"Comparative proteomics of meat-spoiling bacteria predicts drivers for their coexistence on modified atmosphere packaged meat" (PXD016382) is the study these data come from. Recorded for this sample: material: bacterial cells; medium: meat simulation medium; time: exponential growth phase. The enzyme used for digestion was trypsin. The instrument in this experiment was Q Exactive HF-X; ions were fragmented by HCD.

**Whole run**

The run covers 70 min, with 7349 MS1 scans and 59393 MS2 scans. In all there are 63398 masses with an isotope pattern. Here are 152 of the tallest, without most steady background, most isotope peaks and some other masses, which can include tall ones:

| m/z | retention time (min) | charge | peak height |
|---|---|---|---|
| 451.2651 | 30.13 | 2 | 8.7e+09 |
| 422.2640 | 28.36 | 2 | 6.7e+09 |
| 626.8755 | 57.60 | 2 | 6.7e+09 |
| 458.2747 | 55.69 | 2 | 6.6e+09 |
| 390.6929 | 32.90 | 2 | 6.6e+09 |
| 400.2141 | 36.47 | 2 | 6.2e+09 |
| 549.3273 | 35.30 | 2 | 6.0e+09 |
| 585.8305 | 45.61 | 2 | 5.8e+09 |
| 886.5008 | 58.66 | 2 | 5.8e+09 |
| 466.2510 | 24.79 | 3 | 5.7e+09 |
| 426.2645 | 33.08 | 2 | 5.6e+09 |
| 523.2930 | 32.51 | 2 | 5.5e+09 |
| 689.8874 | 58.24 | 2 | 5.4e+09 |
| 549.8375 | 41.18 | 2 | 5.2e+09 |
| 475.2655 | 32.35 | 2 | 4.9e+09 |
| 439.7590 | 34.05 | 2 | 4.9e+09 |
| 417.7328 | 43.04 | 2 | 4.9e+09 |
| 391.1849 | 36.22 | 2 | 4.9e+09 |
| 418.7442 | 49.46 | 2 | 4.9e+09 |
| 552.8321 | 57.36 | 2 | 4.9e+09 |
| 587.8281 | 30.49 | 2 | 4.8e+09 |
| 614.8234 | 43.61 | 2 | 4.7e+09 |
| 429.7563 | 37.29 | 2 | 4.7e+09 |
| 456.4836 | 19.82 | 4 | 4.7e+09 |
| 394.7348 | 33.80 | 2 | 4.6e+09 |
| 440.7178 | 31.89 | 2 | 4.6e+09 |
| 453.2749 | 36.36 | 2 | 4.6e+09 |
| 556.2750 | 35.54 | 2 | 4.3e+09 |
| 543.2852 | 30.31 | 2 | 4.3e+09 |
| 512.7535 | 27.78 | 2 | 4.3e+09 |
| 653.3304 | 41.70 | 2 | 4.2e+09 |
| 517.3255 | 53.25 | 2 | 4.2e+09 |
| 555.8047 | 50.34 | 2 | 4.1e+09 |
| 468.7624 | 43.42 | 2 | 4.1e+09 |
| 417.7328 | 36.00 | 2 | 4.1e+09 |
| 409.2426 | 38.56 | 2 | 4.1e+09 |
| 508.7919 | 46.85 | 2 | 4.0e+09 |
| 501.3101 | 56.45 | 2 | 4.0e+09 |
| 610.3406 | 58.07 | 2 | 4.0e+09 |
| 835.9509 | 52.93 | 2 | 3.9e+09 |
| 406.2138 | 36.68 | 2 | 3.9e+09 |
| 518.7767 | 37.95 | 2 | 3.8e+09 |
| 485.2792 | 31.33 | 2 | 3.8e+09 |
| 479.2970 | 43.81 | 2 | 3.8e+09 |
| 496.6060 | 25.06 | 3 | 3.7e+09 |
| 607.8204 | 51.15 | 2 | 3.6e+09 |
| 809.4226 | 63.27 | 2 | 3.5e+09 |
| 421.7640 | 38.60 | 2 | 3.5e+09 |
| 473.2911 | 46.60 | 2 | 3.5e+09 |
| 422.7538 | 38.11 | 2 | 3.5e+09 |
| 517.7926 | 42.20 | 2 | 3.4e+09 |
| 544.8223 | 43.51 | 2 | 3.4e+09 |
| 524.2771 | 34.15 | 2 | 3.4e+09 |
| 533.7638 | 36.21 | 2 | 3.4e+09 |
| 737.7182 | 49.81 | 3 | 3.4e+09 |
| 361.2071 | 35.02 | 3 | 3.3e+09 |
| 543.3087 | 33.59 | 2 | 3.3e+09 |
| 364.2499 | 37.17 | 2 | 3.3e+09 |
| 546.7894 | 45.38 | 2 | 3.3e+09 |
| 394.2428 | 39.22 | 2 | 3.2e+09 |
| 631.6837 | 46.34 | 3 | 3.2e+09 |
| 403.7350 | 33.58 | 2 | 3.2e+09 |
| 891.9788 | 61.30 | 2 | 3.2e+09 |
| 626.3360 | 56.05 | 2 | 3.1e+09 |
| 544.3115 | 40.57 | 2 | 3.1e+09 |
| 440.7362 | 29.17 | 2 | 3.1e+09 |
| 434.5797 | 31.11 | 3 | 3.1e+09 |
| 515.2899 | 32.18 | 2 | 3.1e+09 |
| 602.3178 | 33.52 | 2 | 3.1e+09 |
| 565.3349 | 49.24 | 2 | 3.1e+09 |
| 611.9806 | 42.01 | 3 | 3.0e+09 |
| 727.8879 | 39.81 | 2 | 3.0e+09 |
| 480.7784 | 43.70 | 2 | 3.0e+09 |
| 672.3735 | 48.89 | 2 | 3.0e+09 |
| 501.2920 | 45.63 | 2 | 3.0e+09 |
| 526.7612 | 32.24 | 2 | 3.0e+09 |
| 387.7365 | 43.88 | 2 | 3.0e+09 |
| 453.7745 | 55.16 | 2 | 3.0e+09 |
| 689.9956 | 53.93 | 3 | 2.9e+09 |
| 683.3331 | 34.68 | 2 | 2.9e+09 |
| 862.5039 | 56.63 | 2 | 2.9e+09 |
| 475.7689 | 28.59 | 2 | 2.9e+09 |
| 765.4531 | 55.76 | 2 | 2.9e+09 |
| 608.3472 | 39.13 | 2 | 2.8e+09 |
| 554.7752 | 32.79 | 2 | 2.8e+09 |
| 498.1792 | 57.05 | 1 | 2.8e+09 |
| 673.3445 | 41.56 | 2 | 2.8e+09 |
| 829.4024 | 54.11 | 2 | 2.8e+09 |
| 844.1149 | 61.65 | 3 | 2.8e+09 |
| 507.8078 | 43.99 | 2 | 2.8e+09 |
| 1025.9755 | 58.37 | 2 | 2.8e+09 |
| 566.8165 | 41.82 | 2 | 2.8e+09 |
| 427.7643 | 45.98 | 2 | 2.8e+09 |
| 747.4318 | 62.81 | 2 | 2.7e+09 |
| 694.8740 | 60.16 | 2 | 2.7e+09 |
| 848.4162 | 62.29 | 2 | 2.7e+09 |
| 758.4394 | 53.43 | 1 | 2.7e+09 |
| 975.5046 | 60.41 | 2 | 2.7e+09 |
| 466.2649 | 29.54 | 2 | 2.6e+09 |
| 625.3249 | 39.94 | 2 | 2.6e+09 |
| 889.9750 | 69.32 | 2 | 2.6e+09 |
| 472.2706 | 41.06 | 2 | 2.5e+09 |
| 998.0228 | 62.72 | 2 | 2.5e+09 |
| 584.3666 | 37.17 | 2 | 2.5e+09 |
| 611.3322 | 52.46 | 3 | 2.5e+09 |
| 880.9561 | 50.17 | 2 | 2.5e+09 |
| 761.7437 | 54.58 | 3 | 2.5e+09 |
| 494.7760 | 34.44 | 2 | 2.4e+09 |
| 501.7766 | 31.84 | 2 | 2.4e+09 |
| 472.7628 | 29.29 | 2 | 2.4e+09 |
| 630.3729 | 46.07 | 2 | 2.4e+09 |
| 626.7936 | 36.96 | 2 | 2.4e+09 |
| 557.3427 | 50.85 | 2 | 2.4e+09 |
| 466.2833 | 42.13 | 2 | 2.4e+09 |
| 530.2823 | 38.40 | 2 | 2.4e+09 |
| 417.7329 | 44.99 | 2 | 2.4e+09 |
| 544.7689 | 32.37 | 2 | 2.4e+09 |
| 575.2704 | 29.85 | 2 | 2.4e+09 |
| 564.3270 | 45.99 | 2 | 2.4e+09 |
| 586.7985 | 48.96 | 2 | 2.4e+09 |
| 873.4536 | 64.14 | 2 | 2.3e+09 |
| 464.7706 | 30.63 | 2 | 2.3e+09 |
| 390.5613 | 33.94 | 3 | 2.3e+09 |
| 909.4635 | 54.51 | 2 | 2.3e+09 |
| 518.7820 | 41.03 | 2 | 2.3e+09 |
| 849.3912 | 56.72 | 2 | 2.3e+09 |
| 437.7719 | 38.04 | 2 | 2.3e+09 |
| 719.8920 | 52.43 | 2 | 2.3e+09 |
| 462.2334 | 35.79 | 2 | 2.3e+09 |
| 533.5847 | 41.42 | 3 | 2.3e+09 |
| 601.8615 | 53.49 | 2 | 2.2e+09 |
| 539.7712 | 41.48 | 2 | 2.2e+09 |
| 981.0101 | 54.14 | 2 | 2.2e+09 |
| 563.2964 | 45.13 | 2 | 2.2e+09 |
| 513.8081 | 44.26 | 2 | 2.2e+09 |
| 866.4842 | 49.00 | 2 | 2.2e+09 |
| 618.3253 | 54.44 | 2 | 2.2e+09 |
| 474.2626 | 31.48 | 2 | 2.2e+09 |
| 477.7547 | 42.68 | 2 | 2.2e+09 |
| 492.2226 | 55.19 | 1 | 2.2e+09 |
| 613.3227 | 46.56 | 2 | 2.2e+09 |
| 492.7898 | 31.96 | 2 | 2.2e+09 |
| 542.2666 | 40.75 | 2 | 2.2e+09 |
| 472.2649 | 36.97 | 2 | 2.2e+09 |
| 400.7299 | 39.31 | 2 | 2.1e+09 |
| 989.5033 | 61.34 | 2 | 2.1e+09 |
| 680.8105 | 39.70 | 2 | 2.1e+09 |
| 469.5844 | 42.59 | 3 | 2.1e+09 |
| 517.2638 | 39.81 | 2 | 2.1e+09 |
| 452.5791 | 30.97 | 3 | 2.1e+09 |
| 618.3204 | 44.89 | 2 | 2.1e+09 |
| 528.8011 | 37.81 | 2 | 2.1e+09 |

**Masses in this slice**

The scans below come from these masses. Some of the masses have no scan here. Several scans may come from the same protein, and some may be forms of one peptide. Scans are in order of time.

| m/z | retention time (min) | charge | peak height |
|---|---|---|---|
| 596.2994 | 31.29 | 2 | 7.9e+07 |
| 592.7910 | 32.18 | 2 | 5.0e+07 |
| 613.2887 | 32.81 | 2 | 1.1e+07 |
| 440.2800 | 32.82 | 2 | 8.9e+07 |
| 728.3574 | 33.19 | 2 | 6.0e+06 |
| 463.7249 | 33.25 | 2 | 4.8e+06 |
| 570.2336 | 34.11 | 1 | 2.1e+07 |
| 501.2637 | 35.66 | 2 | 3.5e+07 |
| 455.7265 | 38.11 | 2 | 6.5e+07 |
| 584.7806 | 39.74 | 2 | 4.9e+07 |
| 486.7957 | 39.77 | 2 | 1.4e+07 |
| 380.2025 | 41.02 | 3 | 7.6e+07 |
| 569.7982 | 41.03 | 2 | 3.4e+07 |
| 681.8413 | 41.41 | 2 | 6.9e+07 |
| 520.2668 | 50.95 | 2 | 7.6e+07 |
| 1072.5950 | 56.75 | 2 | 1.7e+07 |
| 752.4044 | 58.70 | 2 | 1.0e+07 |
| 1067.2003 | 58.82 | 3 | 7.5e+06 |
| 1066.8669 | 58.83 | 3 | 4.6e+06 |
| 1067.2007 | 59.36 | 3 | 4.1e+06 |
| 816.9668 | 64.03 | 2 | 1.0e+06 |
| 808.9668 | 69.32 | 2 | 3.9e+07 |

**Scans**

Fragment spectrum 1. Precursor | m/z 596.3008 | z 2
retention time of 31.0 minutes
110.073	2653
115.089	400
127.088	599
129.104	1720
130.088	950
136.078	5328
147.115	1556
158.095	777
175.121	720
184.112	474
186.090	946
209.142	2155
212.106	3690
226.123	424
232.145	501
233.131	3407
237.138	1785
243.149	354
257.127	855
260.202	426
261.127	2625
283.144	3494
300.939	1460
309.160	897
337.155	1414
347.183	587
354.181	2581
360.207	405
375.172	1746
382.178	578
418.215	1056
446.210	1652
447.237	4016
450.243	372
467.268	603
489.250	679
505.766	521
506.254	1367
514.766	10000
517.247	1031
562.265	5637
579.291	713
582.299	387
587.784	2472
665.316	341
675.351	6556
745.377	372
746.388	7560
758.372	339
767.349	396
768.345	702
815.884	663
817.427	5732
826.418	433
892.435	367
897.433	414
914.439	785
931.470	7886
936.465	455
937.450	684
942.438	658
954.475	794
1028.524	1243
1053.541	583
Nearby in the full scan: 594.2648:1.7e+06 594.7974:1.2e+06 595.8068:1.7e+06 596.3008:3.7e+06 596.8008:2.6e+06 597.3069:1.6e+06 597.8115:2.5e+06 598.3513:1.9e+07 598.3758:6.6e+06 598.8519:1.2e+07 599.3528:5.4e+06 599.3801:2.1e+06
Peak identities: 175.121 y1 +R; 232.145 y2 +G; 360.207 y3 +Q; 447.237 y4 +S; 562.265 y5 +D; 675.351 y6 +I; 746.388 y7 +A; 817.427 y8 +A; 931.470 y9 +N; 1028.524 y10 +P; 514.766 y10^2; 261.127 b2 +YP; 375.172 b3 +N; 446.210 b4 +A; 517.247 b5 +A; 158.095 y1-17; 914.439 y9-17; 505.766 y10-18^2; 506.254 y10-17^2; 942.438 b9-18; 233.131 a2; 418.215 a4; 489.250 a5; 587.784 precursor-17^2; 184.112 int(PN-28); 186.090 int(NA); 212.106 int(PN); 257.127 int(NAA); 283.144 int(PNA); 354.181 int(PNAA); 467.268 int(PNAAI); 582.299 int(PNAAID); 136.078 imm(Y)
Candidates, best first: {"YPNAAIDSQGR": "99%"}
From: IMP dehydrogenase (C122C_1842, A0A9Q3XUS3)

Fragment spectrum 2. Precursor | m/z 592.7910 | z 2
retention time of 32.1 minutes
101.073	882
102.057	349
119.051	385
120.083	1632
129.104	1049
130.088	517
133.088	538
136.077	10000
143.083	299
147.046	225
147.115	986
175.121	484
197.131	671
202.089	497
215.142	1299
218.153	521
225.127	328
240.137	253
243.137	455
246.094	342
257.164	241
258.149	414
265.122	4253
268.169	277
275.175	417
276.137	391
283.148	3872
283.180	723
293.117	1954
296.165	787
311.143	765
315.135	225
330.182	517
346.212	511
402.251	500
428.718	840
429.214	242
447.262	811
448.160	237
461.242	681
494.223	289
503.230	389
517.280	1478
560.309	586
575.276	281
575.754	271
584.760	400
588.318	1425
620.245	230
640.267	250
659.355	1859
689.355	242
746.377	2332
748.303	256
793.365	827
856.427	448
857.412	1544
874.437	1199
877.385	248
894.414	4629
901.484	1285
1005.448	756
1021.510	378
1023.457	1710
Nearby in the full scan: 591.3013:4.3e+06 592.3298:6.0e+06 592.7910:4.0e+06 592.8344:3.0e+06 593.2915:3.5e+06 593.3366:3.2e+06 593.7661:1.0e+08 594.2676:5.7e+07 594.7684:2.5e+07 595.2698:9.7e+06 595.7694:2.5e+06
Peak identities: 147.115 y1 +K; 218.153 y2 +A; 461.242 y4 +NE; 560.309 y5 +V; 689.355 y6 +E; 746.377 y7 +G; 874.437 y8 +Q; 1021.510 y9 +F; 311.143 b2 +YF; 129.104 y1-18; 130.088 y1-17; 856.427 y8-18; 857.412 y8-17; 428.718 y8-18^2; 429.214 y8-17^2; 283.148 a2; 276.137 int(FQ); 315.135 int(QGE); 101.073 imm(Q); 102.057 imm(E); 120.083 imm(F); 136.077 imm(Y)
Candidates, best first: {"YFQGEVNEAK": "99%"}
From: IMP dehydrogenase (C122C_1842, A0A9Q3XUS3)

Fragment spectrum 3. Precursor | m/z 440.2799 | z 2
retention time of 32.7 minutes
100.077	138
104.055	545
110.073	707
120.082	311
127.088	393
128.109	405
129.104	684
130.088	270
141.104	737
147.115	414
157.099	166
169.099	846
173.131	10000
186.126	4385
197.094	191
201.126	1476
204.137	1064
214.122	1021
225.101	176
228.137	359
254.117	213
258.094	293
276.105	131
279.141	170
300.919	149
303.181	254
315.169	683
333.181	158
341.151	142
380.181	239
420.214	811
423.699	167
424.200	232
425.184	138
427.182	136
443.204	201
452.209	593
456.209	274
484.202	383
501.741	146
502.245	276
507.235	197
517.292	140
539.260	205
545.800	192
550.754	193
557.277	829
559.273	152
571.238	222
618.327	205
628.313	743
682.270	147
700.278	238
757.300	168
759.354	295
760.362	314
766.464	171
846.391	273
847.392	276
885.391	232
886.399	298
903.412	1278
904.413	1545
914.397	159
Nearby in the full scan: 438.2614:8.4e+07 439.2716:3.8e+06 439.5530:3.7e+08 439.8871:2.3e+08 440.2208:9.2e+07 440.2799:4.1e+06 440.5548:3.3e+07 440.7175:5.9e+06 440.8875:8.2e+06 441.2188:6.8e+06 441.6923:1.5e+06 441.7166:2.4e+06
Peak identities: 147.115 y1 +K; 766.464 y8; 228.137 b3 +LGG; 129.104 y1-18; 130.088 y1-17; 110.073 imm(H)
Candidates, best first: {"LGGLGVVHK": "90%"}
From: IMP dehydrogenase (C122C_1842, A0A9Q3XUS3)

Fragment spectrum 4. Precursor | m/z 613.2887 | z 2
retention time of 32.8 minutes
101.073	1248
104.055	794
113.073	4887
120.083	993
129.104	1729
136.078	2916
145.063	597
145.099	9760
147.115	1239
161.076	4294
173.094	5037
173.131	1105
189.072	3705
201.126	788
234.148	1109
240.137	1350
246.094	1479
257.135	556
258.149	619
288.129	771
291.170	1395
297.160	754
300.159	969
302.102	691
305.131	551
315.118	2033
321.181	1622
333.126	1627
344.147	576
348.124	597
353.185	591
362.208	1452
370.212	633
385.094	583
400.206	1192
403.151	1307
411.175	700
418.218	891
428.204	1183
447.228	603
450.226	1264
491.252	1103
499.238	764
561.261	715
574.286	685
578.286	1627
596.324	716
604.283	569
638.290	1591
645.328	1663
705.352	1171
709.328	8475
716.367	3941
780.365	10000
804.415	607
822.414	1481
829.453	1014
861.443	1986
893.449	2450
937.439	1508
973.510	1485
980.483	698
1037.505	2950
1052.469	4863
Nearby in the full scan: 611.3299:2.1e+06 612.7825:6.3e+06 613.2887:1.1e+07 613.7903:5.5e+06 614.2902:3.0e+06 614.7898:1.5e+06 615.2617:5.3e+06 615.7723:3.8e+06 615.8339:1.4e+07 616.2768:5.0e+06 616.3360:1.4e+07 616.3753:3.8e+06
Peak identities: 147.115 y1 +K; 234.148 y2 +S; 291.170 y3 +G; 362.208 y4 +A; 491.252 y5 +E; 638.290 y6 +M(ox); 709.328 y7 +A; 780.365 y8 +A; 893.449 y9 +I; 447.228 y9^2; 980.483 y10 +S; 1037.505 y11 +G; 189.072 b2 +GM; 246.094 b3 +G; 333.126 b4 +S; 129.104 y1-18; 574.286 y6-64; 645.328 y7-64; 716.367 y8-64; 829.453 y9-64; 973.510 y11-64; 315.118 b4-18; 428.204 b5-18; 499.238 b6-18; 161.076 a2; 305.131 a4; 604.283 precursor-18^2; 145.063 int(GS); 173.131 int(SI-28); 201.126 int(SI); 240.137 int(GSI-18); 258.149 int(GSI); 348.124 int(AM(ox)E); 104.055 imm(M)
Candidates, best first: {"GMGSIAAM(ox)EAGSK": "99%"}
From: IMP dehydrogenase (C122C_1842, A0A9Q3XUS3)
Looks chimeric with: TADDLMQESSK, 2+, precursor 612.78. Ions: 173.094 b2; 321.181 y3; 403.151 b4; 450.226 y4; 578.286 y5; 822.414 y7; 937.439 y8; 1052.469 y9

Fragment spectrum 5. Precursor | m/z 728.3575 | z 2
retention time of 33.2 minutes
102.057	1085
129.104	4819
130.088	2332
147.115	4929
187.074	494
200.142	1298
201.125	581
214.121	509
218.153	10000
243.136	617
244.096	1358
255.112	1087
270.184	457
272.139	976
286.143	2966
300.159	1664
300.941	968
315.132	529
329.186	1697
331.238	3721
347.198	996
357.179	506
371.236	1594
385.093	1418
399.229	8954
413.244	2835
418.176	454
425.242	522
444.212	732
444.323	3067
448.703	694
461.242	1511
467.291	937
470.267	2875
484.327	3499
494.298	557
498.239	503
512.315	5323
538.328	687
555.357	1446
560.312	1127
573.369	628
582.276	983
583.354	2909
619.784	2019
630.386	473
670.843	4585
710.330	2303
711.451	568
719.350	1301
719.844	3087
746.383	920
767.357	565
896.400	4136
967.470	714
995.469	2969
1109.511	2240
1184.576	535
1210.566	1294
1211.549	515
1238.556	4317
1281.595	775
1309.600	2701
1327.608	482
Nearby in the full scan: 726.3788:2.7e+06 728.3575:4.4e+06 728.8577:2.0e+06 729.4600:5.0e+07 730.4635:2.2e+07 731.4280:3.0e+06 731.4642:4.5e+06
Relative to scan 2, this peptide measures about 271.13 Da heavier. Recurring here: scan 2's y1, y2, y4, y5 and y7. Shifted by that mass: that scan's b2 to 582.276 (b4 here).
Peak identities: 147.115 y1 +K; 218.153 y2 +A; 347.198 y3 +E; 461.242 y4 +N; 560.312 y5 +V; 746.383 y7 +GE; 1184.576 y10 +YFQ; 670.843 y11^2 +R; 272.139 b2 +DR; 582.276 b4 +YF; 710.330 b5 +Q; 767.357 b6 +G; 896.400 b7 +E; 448.703 b7^2; 995.469 b8 +V; 498.239 b8^2; 1109.511 b9 +N; 1238.556 b10 +E; 619.784 b10^2; 1309.600 b11 +A; 129.104 y1-18; 130.088 y1-17; 200.142 y2-18; 201.125 y2-17; 329.186 y3-18; 444.212 y4-17; 255.112 b2-17; 418.176 b3-17; 967.470 a8; 1210.566 a10; 1281.595 a11; 719.350 precursor-18^2; 719.844 precursor-17^2; 187.074 int(GE); 214.121 int(VN); 244.096 int(NE); 286.143 int(GEV); 315.132 int(QGE); 102.057 imm(E)
Candidates, best first: {"DRYFQGEVNEAK": "99%"}
From: IMP dehydrogenase (C122C_1842, A0A9Q3XUS3)

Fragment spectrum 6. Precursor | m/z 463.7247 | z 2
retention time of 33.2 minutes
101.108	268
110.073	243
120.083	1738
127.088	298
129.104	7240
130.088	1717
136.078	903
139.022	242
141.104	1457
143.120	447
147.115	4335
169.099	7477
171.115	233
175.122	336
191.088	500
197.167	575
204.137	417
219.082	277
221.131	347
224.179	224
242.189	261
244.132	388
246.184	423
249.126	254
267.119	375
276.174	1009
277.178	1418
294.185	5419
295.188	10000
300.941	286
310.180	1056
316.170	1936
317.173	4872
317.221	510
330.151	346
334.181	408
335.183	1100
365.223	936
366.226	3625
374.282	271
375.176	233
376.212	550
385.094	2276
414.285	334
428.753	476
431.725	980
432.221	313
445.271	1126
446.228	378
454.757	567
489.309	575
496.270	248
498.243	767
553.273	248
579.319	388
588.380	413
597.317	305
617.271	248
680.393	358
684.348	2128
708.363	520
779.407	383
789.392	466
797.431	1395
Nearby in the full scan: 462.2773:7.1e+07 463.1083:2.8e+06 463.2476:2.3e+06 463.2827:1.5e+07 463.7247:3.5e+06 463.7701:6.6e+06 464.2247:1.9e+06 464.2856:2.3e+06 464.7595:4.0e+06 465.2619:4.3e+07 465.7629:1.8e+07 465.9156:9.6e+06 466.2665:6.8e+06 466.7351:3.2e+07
Peak identities: 147.115 y1 +K; 246.184 y2 +V; 317.221 y3 +A; 579.319 y5 +FD; 708.363 y6 +E; 779.407 y7 +A; 219.082 b2 +M(ox)A; 129.104 y1-18; 130.088 y1-17; 191.088 a2; 431.725 precursor-64^2; 101.108 imm(K); 120.083 imm(F)
Candidates, best first: {"M(ox)AEFDAVK": "90%"}
From: IMP dehydrogenase (C122C_1842, A0A9Q3XUS3)

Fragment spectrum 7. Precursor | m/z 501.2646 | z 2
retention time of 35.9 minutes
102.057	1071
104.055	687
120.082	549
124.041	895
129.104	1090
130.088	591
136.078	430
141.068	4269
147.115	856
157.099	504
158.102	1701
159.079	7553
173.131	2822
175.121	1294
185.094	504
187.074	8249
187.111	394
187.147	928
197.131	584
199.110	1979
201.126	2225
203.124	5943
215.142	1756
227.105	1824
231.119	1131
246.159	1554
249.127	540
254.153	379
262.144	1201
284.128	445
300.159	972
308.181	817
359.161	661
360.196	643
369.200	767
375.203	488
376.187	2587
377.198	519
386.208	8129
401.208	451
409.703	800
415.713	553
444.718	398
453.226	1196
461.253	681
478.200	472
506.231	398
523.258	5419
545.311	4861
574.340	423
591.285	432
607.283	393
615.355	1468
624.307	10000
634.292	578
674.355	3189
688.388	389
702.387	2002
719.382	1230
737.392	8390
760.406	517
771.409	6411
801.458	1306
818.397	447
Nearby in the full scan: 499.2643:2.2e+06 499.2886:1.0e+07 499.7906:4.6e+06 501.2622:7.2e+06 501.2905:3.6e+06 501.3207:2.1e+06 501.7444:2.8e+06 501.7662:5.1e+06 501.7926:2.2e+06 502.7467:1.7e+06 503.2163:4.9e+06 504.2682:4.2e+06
Peak identities: 175.121 y1 +R; 246.159 y2 +A; 375.203 y3 +E; 545.311 y5 +GI; 674.355 y6 +E; 771.409 y7 +P; 386.208 y7^2; 231.119 b2 +MV; 203.124 a2; 284.128 int(PEG); 300.159 int(EGI); 102.057 imm(E); 104.055 imm(M)
Candidates, best first: {"MVPEGIEAR": "99%"}
From: IMP dehydrogenase (C122C_1842, A0A9Q3XUS3)

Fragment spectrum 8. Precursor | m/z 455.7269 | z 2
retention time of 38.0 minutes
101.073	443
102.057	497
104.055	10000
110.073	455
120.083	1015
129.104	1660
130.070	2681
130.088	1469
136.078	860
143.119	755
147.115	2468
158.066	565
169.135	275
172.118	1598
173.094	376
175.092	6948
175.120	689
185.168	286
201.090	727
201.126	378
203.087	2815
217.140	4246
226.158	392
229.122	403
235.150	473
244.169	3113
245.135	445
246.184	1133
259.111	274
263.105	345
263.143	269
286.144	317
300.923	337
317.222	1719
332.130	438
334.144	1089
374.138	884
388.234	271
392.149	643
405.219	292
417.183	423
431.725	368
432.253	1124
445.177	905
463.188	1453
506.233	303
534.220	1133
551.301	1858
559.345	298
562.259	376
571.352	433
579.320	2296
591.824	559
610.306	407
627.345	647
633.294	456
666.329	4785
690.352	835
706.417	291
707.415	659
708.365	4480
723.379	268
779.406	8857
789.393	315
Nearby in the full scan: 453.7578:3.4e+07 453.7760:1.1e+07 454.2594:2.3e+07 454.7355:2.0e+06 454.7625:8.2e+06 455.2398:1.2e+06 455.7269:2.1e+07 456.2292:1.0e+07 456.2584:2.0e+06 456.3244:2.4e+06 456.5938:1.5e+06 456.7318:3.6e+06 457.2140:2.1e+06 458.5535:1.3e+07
Relative to scan 6, the neutral mass is about 16.00 Da lighter. The peaks in common include scan 6's y1, y2, y3, y5, y6 and y7. Shifted by that mass: scan 6's b2 to 203.087.
Peak identities: 147.115 y1 +K; 246.184 y2 +V; 317.222 y3 +A; 432.253 y4 +D; 579.320 y5 +F; 708.365 y6 +E; 779.406 y7 +A; 203.087 b2 +MA; 332.130 b3 +E; 129.104 y1-18; 130.088 y1-17; 690.352 y6-18; 175.092 a2; 173.094 int(AE-28); 201.090 int(AE); 263.105 int(FD); 286.144 int(DAV); 334.144 int(FDA); 374.138 int(EFD-18); 392.149 int(EFD); 463.188 int(AEFD); 102.057 imm(E); 104.055 imm(M); 120.083 imm(F)
Candidates, best first: {"MAEFDAVK": "99%"}
From: IMP dehydrogenase (C122C_1842, A0A9Q3XUS3)

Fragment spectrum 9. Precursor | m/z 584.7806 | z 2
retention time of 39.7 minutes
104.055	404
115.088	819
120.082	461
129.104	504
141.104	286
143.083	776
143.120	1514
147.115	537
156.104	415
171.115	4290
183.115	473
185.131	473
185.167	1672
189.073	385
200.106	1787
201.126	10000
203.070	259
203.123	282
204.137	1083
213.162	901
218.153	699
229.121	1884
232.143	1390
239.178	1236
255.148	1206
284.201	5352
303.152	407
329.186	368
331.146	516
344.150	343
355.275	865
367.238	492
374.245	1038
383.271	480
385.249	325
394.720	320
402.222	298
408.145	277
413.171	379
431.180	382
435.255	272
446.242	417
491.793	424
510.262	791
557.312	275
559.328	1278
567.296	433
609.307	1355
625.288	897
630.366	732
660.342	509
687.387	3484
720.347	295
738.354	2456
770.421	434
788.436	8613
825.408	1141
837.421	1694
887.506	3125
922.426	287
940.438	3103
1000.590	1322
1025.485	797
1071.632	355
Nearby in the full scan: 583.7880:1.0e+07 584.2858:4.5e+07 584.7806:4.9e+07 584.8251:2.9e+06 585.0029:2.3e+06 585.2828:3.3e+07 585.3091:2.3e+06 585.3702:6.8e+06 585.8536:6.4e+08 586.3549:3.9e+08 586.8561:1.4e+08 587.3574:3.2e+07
Peak identities: 147.115 y1 +K; 218.153 y2 +A; 510.262 y4 +YE; 625.288 y5 +D; 825.408 y7 +SI; 940.438 y8 +D; 229.121 b2 +DI; 344.150 b3 +D; 431.180 b4 +S; 129.104 y1-18; 329.186 y3-18; 922.426 y8-18; 413.171 b4-18; 201.126 a2; 408.145 int(DYE)
Candidates, best first: {"DIDSIDYEAK": "99%"}
From: IMP dehydrogenase (C122C_1842, A0A9Q3XUS3)
Looks chimeric with: AAGMVEYVDGR, 2+, precursor 584.28. Ions: 143.083 b2; 200.106 b3; 232.143 y2; 331.146 b4; 446.242 y4; 609.307 y5; 738.354 y6; 837.421 y7; 1025.485 y9

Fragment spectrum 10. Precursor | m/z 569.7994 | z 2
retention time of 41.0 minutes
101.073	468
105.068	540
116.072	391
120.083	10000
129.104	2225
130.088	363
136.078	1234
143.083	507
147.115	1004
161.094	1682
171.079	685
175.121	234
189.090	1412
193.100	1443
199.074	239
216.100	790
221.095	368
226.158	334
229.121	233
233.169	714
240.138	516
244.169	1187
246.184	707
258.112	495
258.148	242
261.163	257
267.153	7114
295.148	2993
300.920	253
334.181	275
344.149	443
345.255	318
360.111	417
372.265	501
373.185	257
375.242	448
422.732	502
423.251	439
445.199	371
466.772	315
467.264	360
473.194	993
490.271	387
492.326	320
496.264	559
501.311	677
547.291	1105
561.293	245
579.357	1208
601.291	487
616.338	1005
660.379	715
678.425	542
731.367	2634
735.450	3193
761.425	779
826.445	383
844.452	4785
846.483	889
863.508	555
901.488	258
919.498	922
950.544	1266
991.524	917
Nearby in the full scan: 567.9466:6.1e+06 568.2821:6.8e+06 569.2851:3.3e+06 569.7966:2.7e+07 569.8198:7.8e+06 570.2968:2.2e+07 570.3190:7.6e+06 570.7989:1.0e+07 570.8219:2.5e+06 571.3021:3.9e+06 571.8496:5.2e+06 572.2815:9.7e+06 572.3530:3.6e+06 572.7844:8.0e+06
Peak identities: 147.115 y1 +K; 244.169 y2 +P; 372.265 y3 +K; 501.311 y4 +E; 616.338 y5 +D; 731.367 y6 +D; 844.452 y7 +L; 422.732 y7^2; 991.524 y8 +F; 496.264 y8^2; 295.148 b2 +FF; 129.104 y1-18; 130.088 y1-17; 226.158 y2-18; 826.445 y7-18; 267.153 a2; 561.293 precursor-17^2; 229.121 int(LD); 233.169 int(FL-28); 240.138 int(EK-18); 258.148 int(EK); 261.163 int(FL); 344.149 int(LDD); 360.111 int(DDE); 473.194 int(LDDE); 120.083 imm(F)
Candidates, best first: {"FFLDDEKPK": "99%"}
From: IMP dehydrogenase (C122C_1842, A0A9Q3XUS3)

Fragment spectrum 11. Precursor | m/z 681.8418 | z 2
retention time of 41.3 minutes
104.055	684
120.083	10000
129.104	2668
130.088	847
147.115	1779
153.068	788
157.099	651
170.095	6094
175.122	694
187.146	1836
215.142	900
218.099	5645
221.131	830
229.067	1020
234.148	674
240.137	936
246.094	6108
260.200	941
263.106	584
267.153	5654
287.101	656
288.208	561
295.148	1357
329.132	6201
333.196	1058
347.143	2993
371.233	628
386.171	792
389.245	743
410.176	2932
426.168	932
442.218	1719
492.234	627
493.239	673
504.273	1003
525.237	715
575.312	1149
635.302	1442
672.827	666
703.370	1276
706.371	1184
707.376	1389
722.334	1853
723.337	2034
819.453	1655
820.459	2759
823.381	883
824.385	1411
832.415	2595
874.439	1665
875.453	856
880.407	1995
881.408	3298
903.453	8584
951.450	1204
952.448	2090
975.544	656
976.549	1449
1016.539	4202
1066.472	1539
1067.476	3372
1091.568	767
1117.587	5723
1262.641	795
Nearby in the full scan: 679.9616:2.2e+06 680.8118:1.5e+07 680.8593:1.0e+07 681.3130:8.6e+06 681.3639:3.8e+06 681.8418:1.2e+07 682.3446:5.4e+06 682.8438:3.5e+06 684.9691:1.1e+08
Peak identities: 147.115 y1 +K; 260.200 y2 +I; 389.245 y3 +E; 504.273 y4 +D; 575.312 y5 +A; 703.370 y6 +Q; 832.415 y7 +E; 903.453 y8 +A; 1016.539 y9 +I; 1117.587 y10 +T; 246.094 b2 +NM; 347.143 b3 +T; 129.104 y1-18; 130.088 y1-17; 371.233 y3-18; 229.067 b2-17; 329.132 b3-18; 442.218 b4-18; 218.099 a2; 187.146 int(TI-28); 215.142 int(TI); 104.055 imm(M)
Candidates, best first: {"NMTIAEQADEIK": "99%"}
From: IMP dehydrogenase (C122C_1842, A0A9Q3XUS3)
Looks chimeric with: FFDAGTSGGMSGAR, 2+, precursor 680.80. Ions: 175.122 y1; 295.148 b2; 410.176 b3; 635.302 y7; 722.334 y8; 823.381 y9; 880.407 y10; 951.450 y11; 1066.472 y12

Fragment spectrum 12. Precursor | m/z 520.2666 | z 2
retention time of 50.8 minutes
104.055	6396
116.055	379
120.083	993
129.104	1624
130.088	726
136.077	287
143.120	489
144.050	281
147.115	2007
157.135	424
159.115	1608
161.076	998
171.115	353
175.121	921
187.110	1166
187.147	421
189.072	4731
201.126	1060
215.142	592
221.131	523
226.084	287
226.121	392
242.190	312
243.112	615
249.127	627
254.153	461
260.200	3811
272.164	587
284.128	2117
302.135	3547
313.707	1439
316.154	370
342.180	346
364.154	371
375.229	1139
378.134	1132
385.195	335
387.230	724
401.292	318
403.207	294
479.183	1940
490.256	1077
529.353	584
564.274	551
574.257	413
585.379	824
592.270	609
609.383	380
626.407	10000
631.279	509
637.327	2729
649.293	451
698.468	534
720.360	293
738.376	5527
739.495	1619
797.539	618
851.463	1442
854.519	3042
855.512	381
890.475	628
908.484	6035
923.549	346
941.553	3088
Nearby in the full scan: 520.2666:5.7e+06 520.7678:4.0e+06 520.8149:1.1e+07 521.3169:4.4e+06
Peak identities: 147.115 y1 +K; 260.200 y2 +I; 375.229 y3 +D; 490.256 y4 +D; 637.327 y5 +F; 738.376 y6 +T; 851.463 y7 +L; 908.484 y8 +G; 189.072 b2 +MG; 403.207 b4 +LT; 129.104 y1-18; 130.088 y1-17; 242.190 y2-18; 720.360 y6-18; 890.475 y8-18; 385.195 b4-18; 161.076 a2; 143.120 int(GL-28); 171.115 int(GL); 187.147 int(LT-28); 215.142 int(LT); 221.131 int(TF-28); 249.127 int(TF); 254.153 int(GLT-18); 272.164 int(GLT); 364.154 int(TFD); 378.134 int(FDD); 479.183 int(TFDD); 104.055 imm(M); 120.083 imm(F)
Candidates, best first: {"MGLTFDDIK": "99%"}
From: IMP dehydrogenase (C122C_1842, A0A9Q3XUS3)
Looks chimeric with: VSDLPQLLR, 2+, precursor 520.81. Ions: 175.121 y1; 187.110 b2; 401.292 y3; 529.353 y4; 626.407 y5; 739.495 y6; 854.519 y7; 941.553 y8

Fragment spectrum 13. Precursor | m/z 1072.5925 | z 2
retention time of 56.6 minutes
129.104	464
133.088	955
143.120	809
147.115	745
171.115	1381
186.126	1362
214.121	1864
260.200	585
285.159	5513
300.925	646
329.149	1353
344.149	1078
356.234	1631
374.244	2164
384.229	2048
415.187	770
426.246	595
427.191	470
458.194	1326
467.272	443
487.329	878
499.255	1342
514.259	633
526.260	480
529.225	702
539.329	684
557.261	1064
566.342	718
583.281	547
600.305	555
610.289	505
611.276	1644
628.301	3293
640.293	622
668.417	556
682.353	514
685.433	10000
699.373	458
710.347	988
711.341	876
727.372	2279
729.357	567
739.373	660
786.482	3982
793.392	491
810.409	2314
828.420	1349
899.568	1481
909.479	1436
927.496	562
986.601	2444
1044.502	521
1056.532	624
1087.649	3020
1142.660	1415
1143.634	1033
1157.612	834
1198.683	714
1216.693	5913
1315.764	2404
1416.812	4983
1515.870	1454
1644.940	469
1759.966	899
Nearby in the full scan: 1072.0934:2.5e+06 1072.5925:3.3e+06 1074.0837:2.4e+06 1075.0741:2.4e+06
Peak identities: 147.115 y1 +K; 260.200 y2 +L; 374.244 y3 +N; 487.329 y4 +L; 685.433 y6 +PT; 786.482 y7 +T; 899.568 y8 +L; 986.601 y9 +S; 1087.649 y10 +T; 1216.693 y11 +E; 1315.764 y12 +V; 1416.812 y13 +T; 1515.870 y14 +V; 1644.940 y15 +E; 1759.966 y16 +D; 171.115 b2 +AV; 285.159 b3 +N; 384.229 b4 +V; 499.255 b5 +D; 628.301 b6 +E; 727.372 b7 +V; 828.420 b8 +T; 927.496 b9 +V; 1056.532 b10 +E; 129.104 y1-18; 356.234 y3-18; 1198.683 y11-18; 610.289 b6-18; 611.276 b6-17; 710.347 b7-17; 810.409 b8-18; 909.479 b9-18; 143.120 a2; 600.305 a6; 699.373 a7; 186.126 int(VN-28); 214.121 int(VN); 329.149 int(NVD); 344.149 int(VDE); 458.194 int(NVDE); 539.329 int(PTLNL)
Candidates, best first: {"AVNVDEVTVETSLTPTLNLK via the M+1 peak": "99%"}
From: IMP dehydrogenase (C122C_1842, A0A9Q3XUS3)

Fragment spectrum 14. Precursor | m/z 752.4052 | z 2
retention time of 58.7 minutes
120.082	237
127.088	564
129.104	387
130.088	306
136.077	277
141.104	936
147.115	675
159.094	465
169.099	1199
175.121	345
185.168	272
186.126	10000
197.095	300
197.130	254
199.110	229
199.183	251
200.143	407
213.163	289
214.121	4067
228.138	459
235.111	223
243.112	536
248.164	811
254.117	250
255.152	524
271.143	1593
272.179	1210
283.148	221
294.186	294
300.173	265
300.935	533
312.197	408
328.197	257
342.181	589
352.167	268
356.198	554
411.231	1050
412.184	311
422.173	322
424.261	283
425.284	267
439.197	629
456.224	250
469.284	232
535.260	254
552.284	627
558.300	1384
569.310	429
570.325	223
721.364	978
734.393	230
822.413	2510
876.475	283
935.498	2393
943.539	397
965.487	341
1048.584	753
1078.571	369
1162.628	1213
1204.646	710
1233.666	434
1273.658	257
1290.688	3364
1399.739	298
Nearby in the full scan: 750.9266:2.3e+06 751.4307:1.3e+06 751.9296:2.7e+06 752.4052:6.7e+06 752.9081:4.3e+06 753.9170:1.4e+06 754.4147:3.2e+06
Peak identities: 147.115 y1 +K; 248.164 y2 +T; 411.231 y3 +Y; 558.300 y4 +F; 721.364 y5 +Y; 822.413 y6 +T; 935.498 y7 +I; 1048.584 y8 +L; 1162.628 y9 +N; 1233.666 y10 +A; 1290.688 y11 +G; 214.121 b2 +NV; 271.143 b3 +G; 342.181 b4 +A; 456.224 b5 +N; 569.310 b6 +L; 129.104 y1-18; 130.088 y1-17; 1273.658 y11-17; 197.095 b2-17; 254.117 b3-17; 439.197 b5-17; 552.284 b6-17; 186.126 a2; 200.143 int(NL-28); 228.138 int(NL); 243.112 int(GAN); 356.198 int(GANL); 120.082 imm(F); 136.077 imm(Y)
Candidates, best first: {"NVGANLITYFYTK": "99%"}
From: DUF1275 domain-containing protein (C122C_1399, A0A9Q3SX96)

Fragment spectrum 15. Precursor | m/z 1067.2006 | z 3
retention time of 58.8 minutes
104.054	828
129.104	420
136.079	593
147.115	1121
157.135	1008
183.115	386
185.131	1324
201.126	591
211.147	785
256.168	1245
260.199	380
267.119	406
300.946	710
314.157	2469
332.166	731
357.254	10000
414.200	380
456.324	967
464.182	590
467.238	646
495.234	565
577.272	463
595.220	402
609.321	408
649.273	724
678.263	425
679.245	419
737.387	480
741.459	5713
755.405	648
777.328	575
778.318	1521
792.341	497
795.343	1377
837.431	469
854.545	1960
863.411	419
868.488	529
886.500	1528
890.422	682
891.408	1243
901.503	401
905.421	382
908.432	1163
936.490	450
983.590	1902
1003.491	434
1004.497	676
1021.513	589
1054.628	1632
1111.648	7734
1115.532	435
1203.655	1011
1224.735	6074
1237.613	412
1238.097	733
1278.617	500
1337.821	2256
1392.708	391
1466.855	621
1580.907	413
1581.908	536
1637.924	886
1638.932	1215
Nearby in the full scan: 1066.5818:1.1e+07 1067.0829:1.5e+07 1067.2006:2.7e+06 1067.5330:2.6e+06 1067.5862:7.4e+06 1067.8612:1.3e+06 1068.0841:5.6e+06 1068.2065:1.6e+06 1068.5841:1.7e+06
Peak identities: 147.115 y1 +K; 936.490 y8; 1203.655 y11 +PGI; 1115.532 y21^2; 185.131 b2 +AL; 256.168 b3 +A; 129.104 y1-18; 1278.617 y24-17^2; 157.135 a2; 104.054 imm(M)
Candidates, best first: {"ALAAGGNAVMLGSMFSGTEETPGIVFEDNGKK via the M+1 peak": "55%", "ALAAGGN(deam)AVMLGSMFSGTEETPGIVFEDNGKK": "5%"}
From: IMP dehydrogenase (C122C_1842, A0A9Q3XUS3), if the peptide is right

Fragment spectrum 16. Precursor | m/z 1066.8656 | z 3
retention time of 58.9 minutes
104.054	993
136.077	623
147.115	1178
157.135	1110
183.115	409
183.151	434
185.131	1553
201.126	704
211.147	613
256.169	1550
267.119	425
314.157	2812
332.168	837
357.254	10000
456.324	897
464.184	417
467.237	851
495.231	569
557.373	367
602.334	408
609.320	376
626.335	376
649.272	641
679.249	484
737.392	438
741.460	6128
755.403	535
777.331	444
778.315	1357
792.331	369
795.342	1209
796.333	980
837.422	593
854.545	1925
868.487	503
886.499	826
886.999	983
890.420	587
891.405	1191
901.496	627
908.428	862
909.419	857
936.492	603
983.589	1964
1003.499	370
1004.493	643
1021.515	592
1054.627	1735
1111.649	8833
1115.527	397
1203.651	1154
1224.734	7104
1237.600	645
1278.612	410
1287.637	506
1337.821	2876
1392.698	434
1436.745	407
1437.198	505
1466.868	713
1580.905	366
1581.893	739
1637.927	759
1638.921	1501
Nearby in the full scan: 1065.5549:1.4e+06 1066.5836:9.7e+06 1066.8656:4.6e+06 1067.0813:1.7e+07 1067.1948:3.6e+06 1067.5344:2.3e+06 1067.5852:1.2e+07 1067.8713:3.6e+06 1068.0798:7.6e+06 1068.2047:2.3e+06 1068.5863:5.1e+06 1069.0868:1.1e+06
Peak identities: 147.115 y1 +K; 837.422 y7; 936.492 y8 +V; 1203.651 y11 +PGI; 602.334 y11^2; 1115.527 y21^2; 1237.600 y23^2 +ML; 185.131 b2 +AL; 256.169 b3 +A; 626.335 b8; 1278.612 y24-17^2; 157.135 a2; 104.054 imm(M)
Candidates, best first: {"ALAAGGNAVMLGSMFSGTEETPGIVFEDNGKK": "90%"}
From: IMP dehydrogenase (C122C_1842, A0A9Q3XUS3)
Looks chimeric with: VTMYGNEILGAELPSTVPLK, 2+, precursor 1066.58. Ions: 201.126 b2; 332.168 b3; 357.254 y3; 456.324 y4; 495.231 b4; 557.373 y5; 741.460 y7; 795.342 b7; 854.545 y8; 908.428 b8; 983.589 y9; 1021.515 b9; 1054.627 y10; 1111.649 y11; 1224.734 y12; 1337.821 y13; 1466.868 y14; 1580.905 y15; 1637.927 y16

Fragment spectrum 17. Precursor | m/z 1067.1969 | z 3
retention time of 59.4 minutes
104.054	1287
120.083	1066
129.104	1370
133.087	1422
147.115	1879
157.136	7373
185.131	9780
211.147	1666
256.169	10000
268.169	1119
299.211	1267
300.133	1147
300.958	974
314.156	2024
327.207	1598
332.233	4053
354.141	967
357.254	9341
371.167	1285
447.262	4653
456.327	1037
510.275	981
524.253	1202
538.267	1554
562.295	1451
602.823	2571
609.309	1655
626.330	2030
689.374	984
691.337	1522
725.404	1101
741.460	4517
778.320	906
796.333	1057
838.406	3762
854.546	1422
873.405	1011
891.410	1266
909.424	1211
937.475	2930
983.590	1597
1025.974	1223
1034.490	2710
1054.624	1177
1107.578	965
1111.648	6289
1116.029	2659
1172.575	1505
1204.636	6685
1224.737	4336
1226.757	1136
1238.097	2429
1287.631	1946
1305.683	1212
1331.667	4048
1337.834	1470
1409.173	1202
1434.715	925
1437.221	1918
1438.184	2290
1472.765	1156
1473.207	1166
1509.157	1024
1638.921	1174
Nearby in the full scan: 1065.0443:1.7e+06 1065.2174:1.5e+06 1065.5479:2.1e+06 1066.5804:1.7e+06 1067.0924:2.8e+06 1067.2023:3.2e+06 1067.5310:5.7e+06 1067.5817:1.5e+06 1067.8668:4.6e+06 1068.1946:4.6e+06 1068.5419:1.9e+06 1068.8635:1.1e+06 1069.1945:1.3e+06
Relative to scan 16, this peptide measures about 0.99 Da heavier. Recurring here: scan 16's b2, b3, b8 and y1. Shifted by that mass, divided by the ion's charge: that scan's y7 to 838.406, y8 to 937.475, y11 to 1204.636, y11^2 to 602.823, y21^2 to 1116.029.
Peak identities: 147.115 y1 +K; 332.233 y3 +GK; 447.262 y4 +N(deam); 562.295 y5 +D; 691.337 y6 +E; 838.406 y7 +F; 937.475 y8 +V; 1107.578 y10 +GI; 1204.636 y11 +P; 602.823 y11^2; 1305.683 y12 +T; 1116.029 y21^2; 1172.575 y22^2 +L; 1238.097 y23^2 +M; 1287.631 y24^2 +V; 185.131 b2 +AL; 256.169 b3 +A; 327.207 b4 +A; 626.330 b8; 725.404 b9 +V; 129.104 y1-18; 538.267 b7-17; 609.309 b8-17; 157.136 a2; 299.211 a4; 268.169 int(PGI); 300.133 int(AGGN); 104.054 imm(M); 120.083 imm(F)
Candidates, best first: {"ALAAGGNAVMLGSMFSGTEETPGIVFEDN(deam)GKK": "99%"}
From: IMP dehydrogenase (C122C_1842, A0A9Q3XUS3)

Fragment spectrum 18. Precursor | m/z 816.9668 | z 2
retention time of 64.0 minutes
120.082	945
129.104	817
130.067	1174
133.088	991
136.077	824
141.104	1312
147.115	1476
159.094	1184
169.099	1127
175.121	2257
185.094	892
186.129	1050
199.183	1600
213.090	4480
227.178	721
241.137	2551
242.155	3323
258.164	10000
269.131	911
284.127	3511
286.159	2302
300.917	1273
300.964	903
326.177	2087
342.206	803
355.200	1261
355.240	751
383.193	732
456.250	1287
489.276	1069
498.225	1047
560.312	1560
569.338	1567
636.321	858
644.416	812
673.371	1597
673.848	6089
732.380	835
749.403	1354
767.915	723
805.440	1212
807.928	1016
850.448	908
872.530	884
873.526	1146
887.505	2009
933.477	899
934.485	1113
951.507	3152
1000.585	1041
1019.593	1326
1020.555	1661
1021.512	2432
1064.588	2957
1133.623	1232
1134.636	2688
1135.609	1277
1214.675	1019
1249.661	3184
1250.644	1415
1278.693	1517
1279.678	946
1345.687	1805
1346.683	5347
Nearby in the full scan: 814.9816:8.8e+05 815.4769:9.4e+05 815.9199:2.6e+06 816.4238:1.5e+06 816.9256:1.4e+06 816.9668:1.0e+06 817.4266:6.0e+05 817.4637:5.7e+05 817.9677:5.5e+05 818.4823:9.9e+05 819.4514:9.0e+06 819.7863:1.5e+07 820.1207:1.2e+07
Peak identities: 175.121 y1 +R; 489.276 y4 +TNV; 636.321 y5 +M(ox); 749.403 y6 +I; 850.448 y7 +T; 951.507 y8 +T; 1064.588 y9 +L; 1278.693 y11 +DV; 242.155 b3 +GAL; 355.240 b4 +I; 569.338 b6 +DV; 732.380 y6-17; 887.505 y8-64; 933.477 y8-18; 934.485 y8-17; 342.206 int(LID)
Candidates, best first: {"GALIDVLTTIM(ox)TNVR": "99%"}
From: IMP dehydrogenase (C122C_1842, A0A9Q3XUS3)

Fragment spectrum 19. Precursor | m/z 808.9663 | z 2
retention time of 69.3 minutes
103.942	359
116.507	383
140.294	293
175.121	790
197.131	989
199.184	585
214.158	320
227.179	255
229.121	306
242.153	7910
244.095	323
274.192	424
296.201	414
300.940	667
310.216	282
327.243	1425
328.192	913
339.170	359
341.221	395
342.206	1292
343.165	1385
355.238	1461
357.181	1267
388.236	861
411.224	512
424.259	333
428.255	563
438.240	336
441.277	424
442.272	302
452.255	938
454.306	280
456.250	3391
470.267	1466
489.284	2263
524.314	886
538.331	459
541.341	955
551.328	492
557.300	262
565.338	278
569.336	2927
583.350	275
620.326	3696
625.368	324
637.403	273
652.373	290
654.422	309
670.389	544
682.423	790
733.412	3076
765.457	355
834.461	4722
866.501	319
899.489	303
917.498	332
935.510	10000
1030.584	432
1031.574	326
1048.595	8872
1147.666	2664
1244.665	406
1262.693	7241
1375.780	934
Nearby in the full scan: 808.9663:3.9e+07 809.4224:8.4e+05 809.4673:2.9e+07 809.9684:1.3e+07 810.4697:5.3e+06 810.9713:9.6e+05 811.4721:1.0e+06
Relative to scan 18, the neutral mass is about 16.00 Da lighter. The peaks in common include that scan's b3, b4, b6, y1 and y4. Moved by the same mass: scan 18's y5 to 620.326, y6 to 733.412, y7 to 834.461, y8 to 935.510, y9 to 1048.595.
Peak identities: 175.121 y1 +R; 274.192 y2 +V; 388.236 y3 +N; 489.284 y4 +T; 620.326 y5 +M; 733.412 y6 +I; 834.461 y7 +T; 935.510 y8 +T; 1048.595 y9 +L; 1147.666 y10 +V; 1262.693 y11 +D; 1375.780 y12 +I; 242.153 b3 +GAL; 355.238 b4 +I; 470.267 b5 +D; 569.336 b6 +V; 682.423 b7 +L; 917.498 y8-18; 1030.584 y9-18; 1031.574 y9-17; 452.255 b5-18; 551.328 b6-18; 765.457 b8-18; 214.158 a3; 327.243 a4; 442.272 a5; 541.341 a6; 654.422 a7; 199.184 int(LI-28); 227.179 int(LI); 229.121 int(ID); 328.192 int(IDV); 342.206 int(LID); 441.277 int(LIDV)
Candidates, best first: {"GALIDVLTTIMTNVR": "99%"}
From: IMP dehydrogenase (C122C_1842, A0A9Q3XUS3)

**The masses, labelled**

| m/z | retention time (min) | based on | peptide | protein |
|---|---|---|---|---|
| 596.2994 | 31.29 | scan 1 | YPNAAIDSQGR | IMP dehydrogenase (A0A9Q3XUS3) |
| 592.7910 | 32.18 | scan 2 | YFQGEVNEAK | IMP dehydrogenase (A0A9Q3XUS3) |
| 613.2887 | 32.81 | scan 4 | GMGSIAAM(ox)EAGSK | IMP dehydrogenase (A0A9Q3XUS3) |
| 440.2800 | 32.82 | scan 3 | LGGLGVVHK | IMP dehydrogenase (A0A9Q3XUS3) |
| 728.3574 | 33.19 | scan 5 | DRYFQGEVNEAK | IMP dehydrogenase (A0A9Q3XUS3) |
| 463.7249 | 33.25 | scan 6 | M(ox)AEFDAVK | IMP dehydrogenase (A0A9Q3XUS3) |
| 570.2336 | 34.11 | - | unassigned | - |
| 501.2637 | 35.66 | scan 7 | MVPEGIEAR | IMP dehydrogenase (A0A9Q3XUS3) |
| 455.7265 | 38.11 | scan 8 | MAEFDAVK | IMP dehydrogenase (A0A9Q3XUS3) |
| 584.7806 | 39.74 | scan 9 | DIDSIDYEAK | IMP dehydrogenase (A0A9Q3XUS3) |
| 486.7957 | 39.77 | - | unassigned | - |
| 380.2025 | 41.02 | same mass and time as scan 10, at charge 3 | FFLDDEKPK | IMP dehydrogenase (A0A9Q3XUS3) |
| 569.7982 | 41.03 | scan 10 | FFLDDEKPK | IMP dehydrogenase (A0A9Q3XUS3) |
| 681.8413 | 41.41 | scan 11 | NMTIAEQADEIK | IMP dehydrogenase (A0A9Q3XUS3) |
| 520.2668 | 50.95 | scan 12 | MGLTFDDIK | IMP dehydrogenase (A0A9Q3XUS3) |
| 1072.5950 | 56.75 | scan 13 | AVNVDEVTVETSLTPTLNLK via the M+1 peak | IMP dehydrogenase (A0A9Q3XUS3) |
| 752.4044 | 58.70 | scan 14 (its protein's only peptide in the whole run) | NVGANLITYFYTK | DUF1275 domain-containing protein (A0A9Q3SX96) (rests on one peptide) |
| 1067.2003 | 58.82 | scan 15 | ALAAGGNAVMLGSMFSGTEETPGIVFEDNGKK via the M+1 peak (uncertain) | IMP dehydrogenase (A0A9Q3XUS3), if the peptide is right |
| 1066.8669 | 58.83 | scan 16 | ALAAGGNAVMLGSMFSGTEETPGIVFEDNGKK | IMP dehydrogenase (A0A9Q3XUS3) |
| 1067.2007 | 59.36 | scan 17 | ALAAGGNAVMLGSMFSGTEETPGIVFEDN(deam)GKK | IMP dehydrogenase (A0A9Q3XUS3) |
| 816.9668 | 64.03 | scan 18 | GALIDVLTTIM(ox)TNVR | IMP dehydrogenase (A0A9Q3XUS3) |
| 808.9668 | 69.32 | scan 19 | GALIDVLTTIMTNVR | IMP dehydrogenase (A0A9Q3XUS3) |

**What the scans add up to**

- Scans 1, 2, 3, 4, 5, 6, 7, 8, 9, 10, 11, 12, 13, 16, 17, 18 and 19: 14 peptides of IMP dehydrogenase (C122C_1842, A0A9Q3XUS3). These scans cover residues 4-12, 22-30, 38-57, 80-100, 104-122, 255-286, 292-316, 318-326, 331-345 and 368-377 of its 390 residues. Scan 15 may belong here too.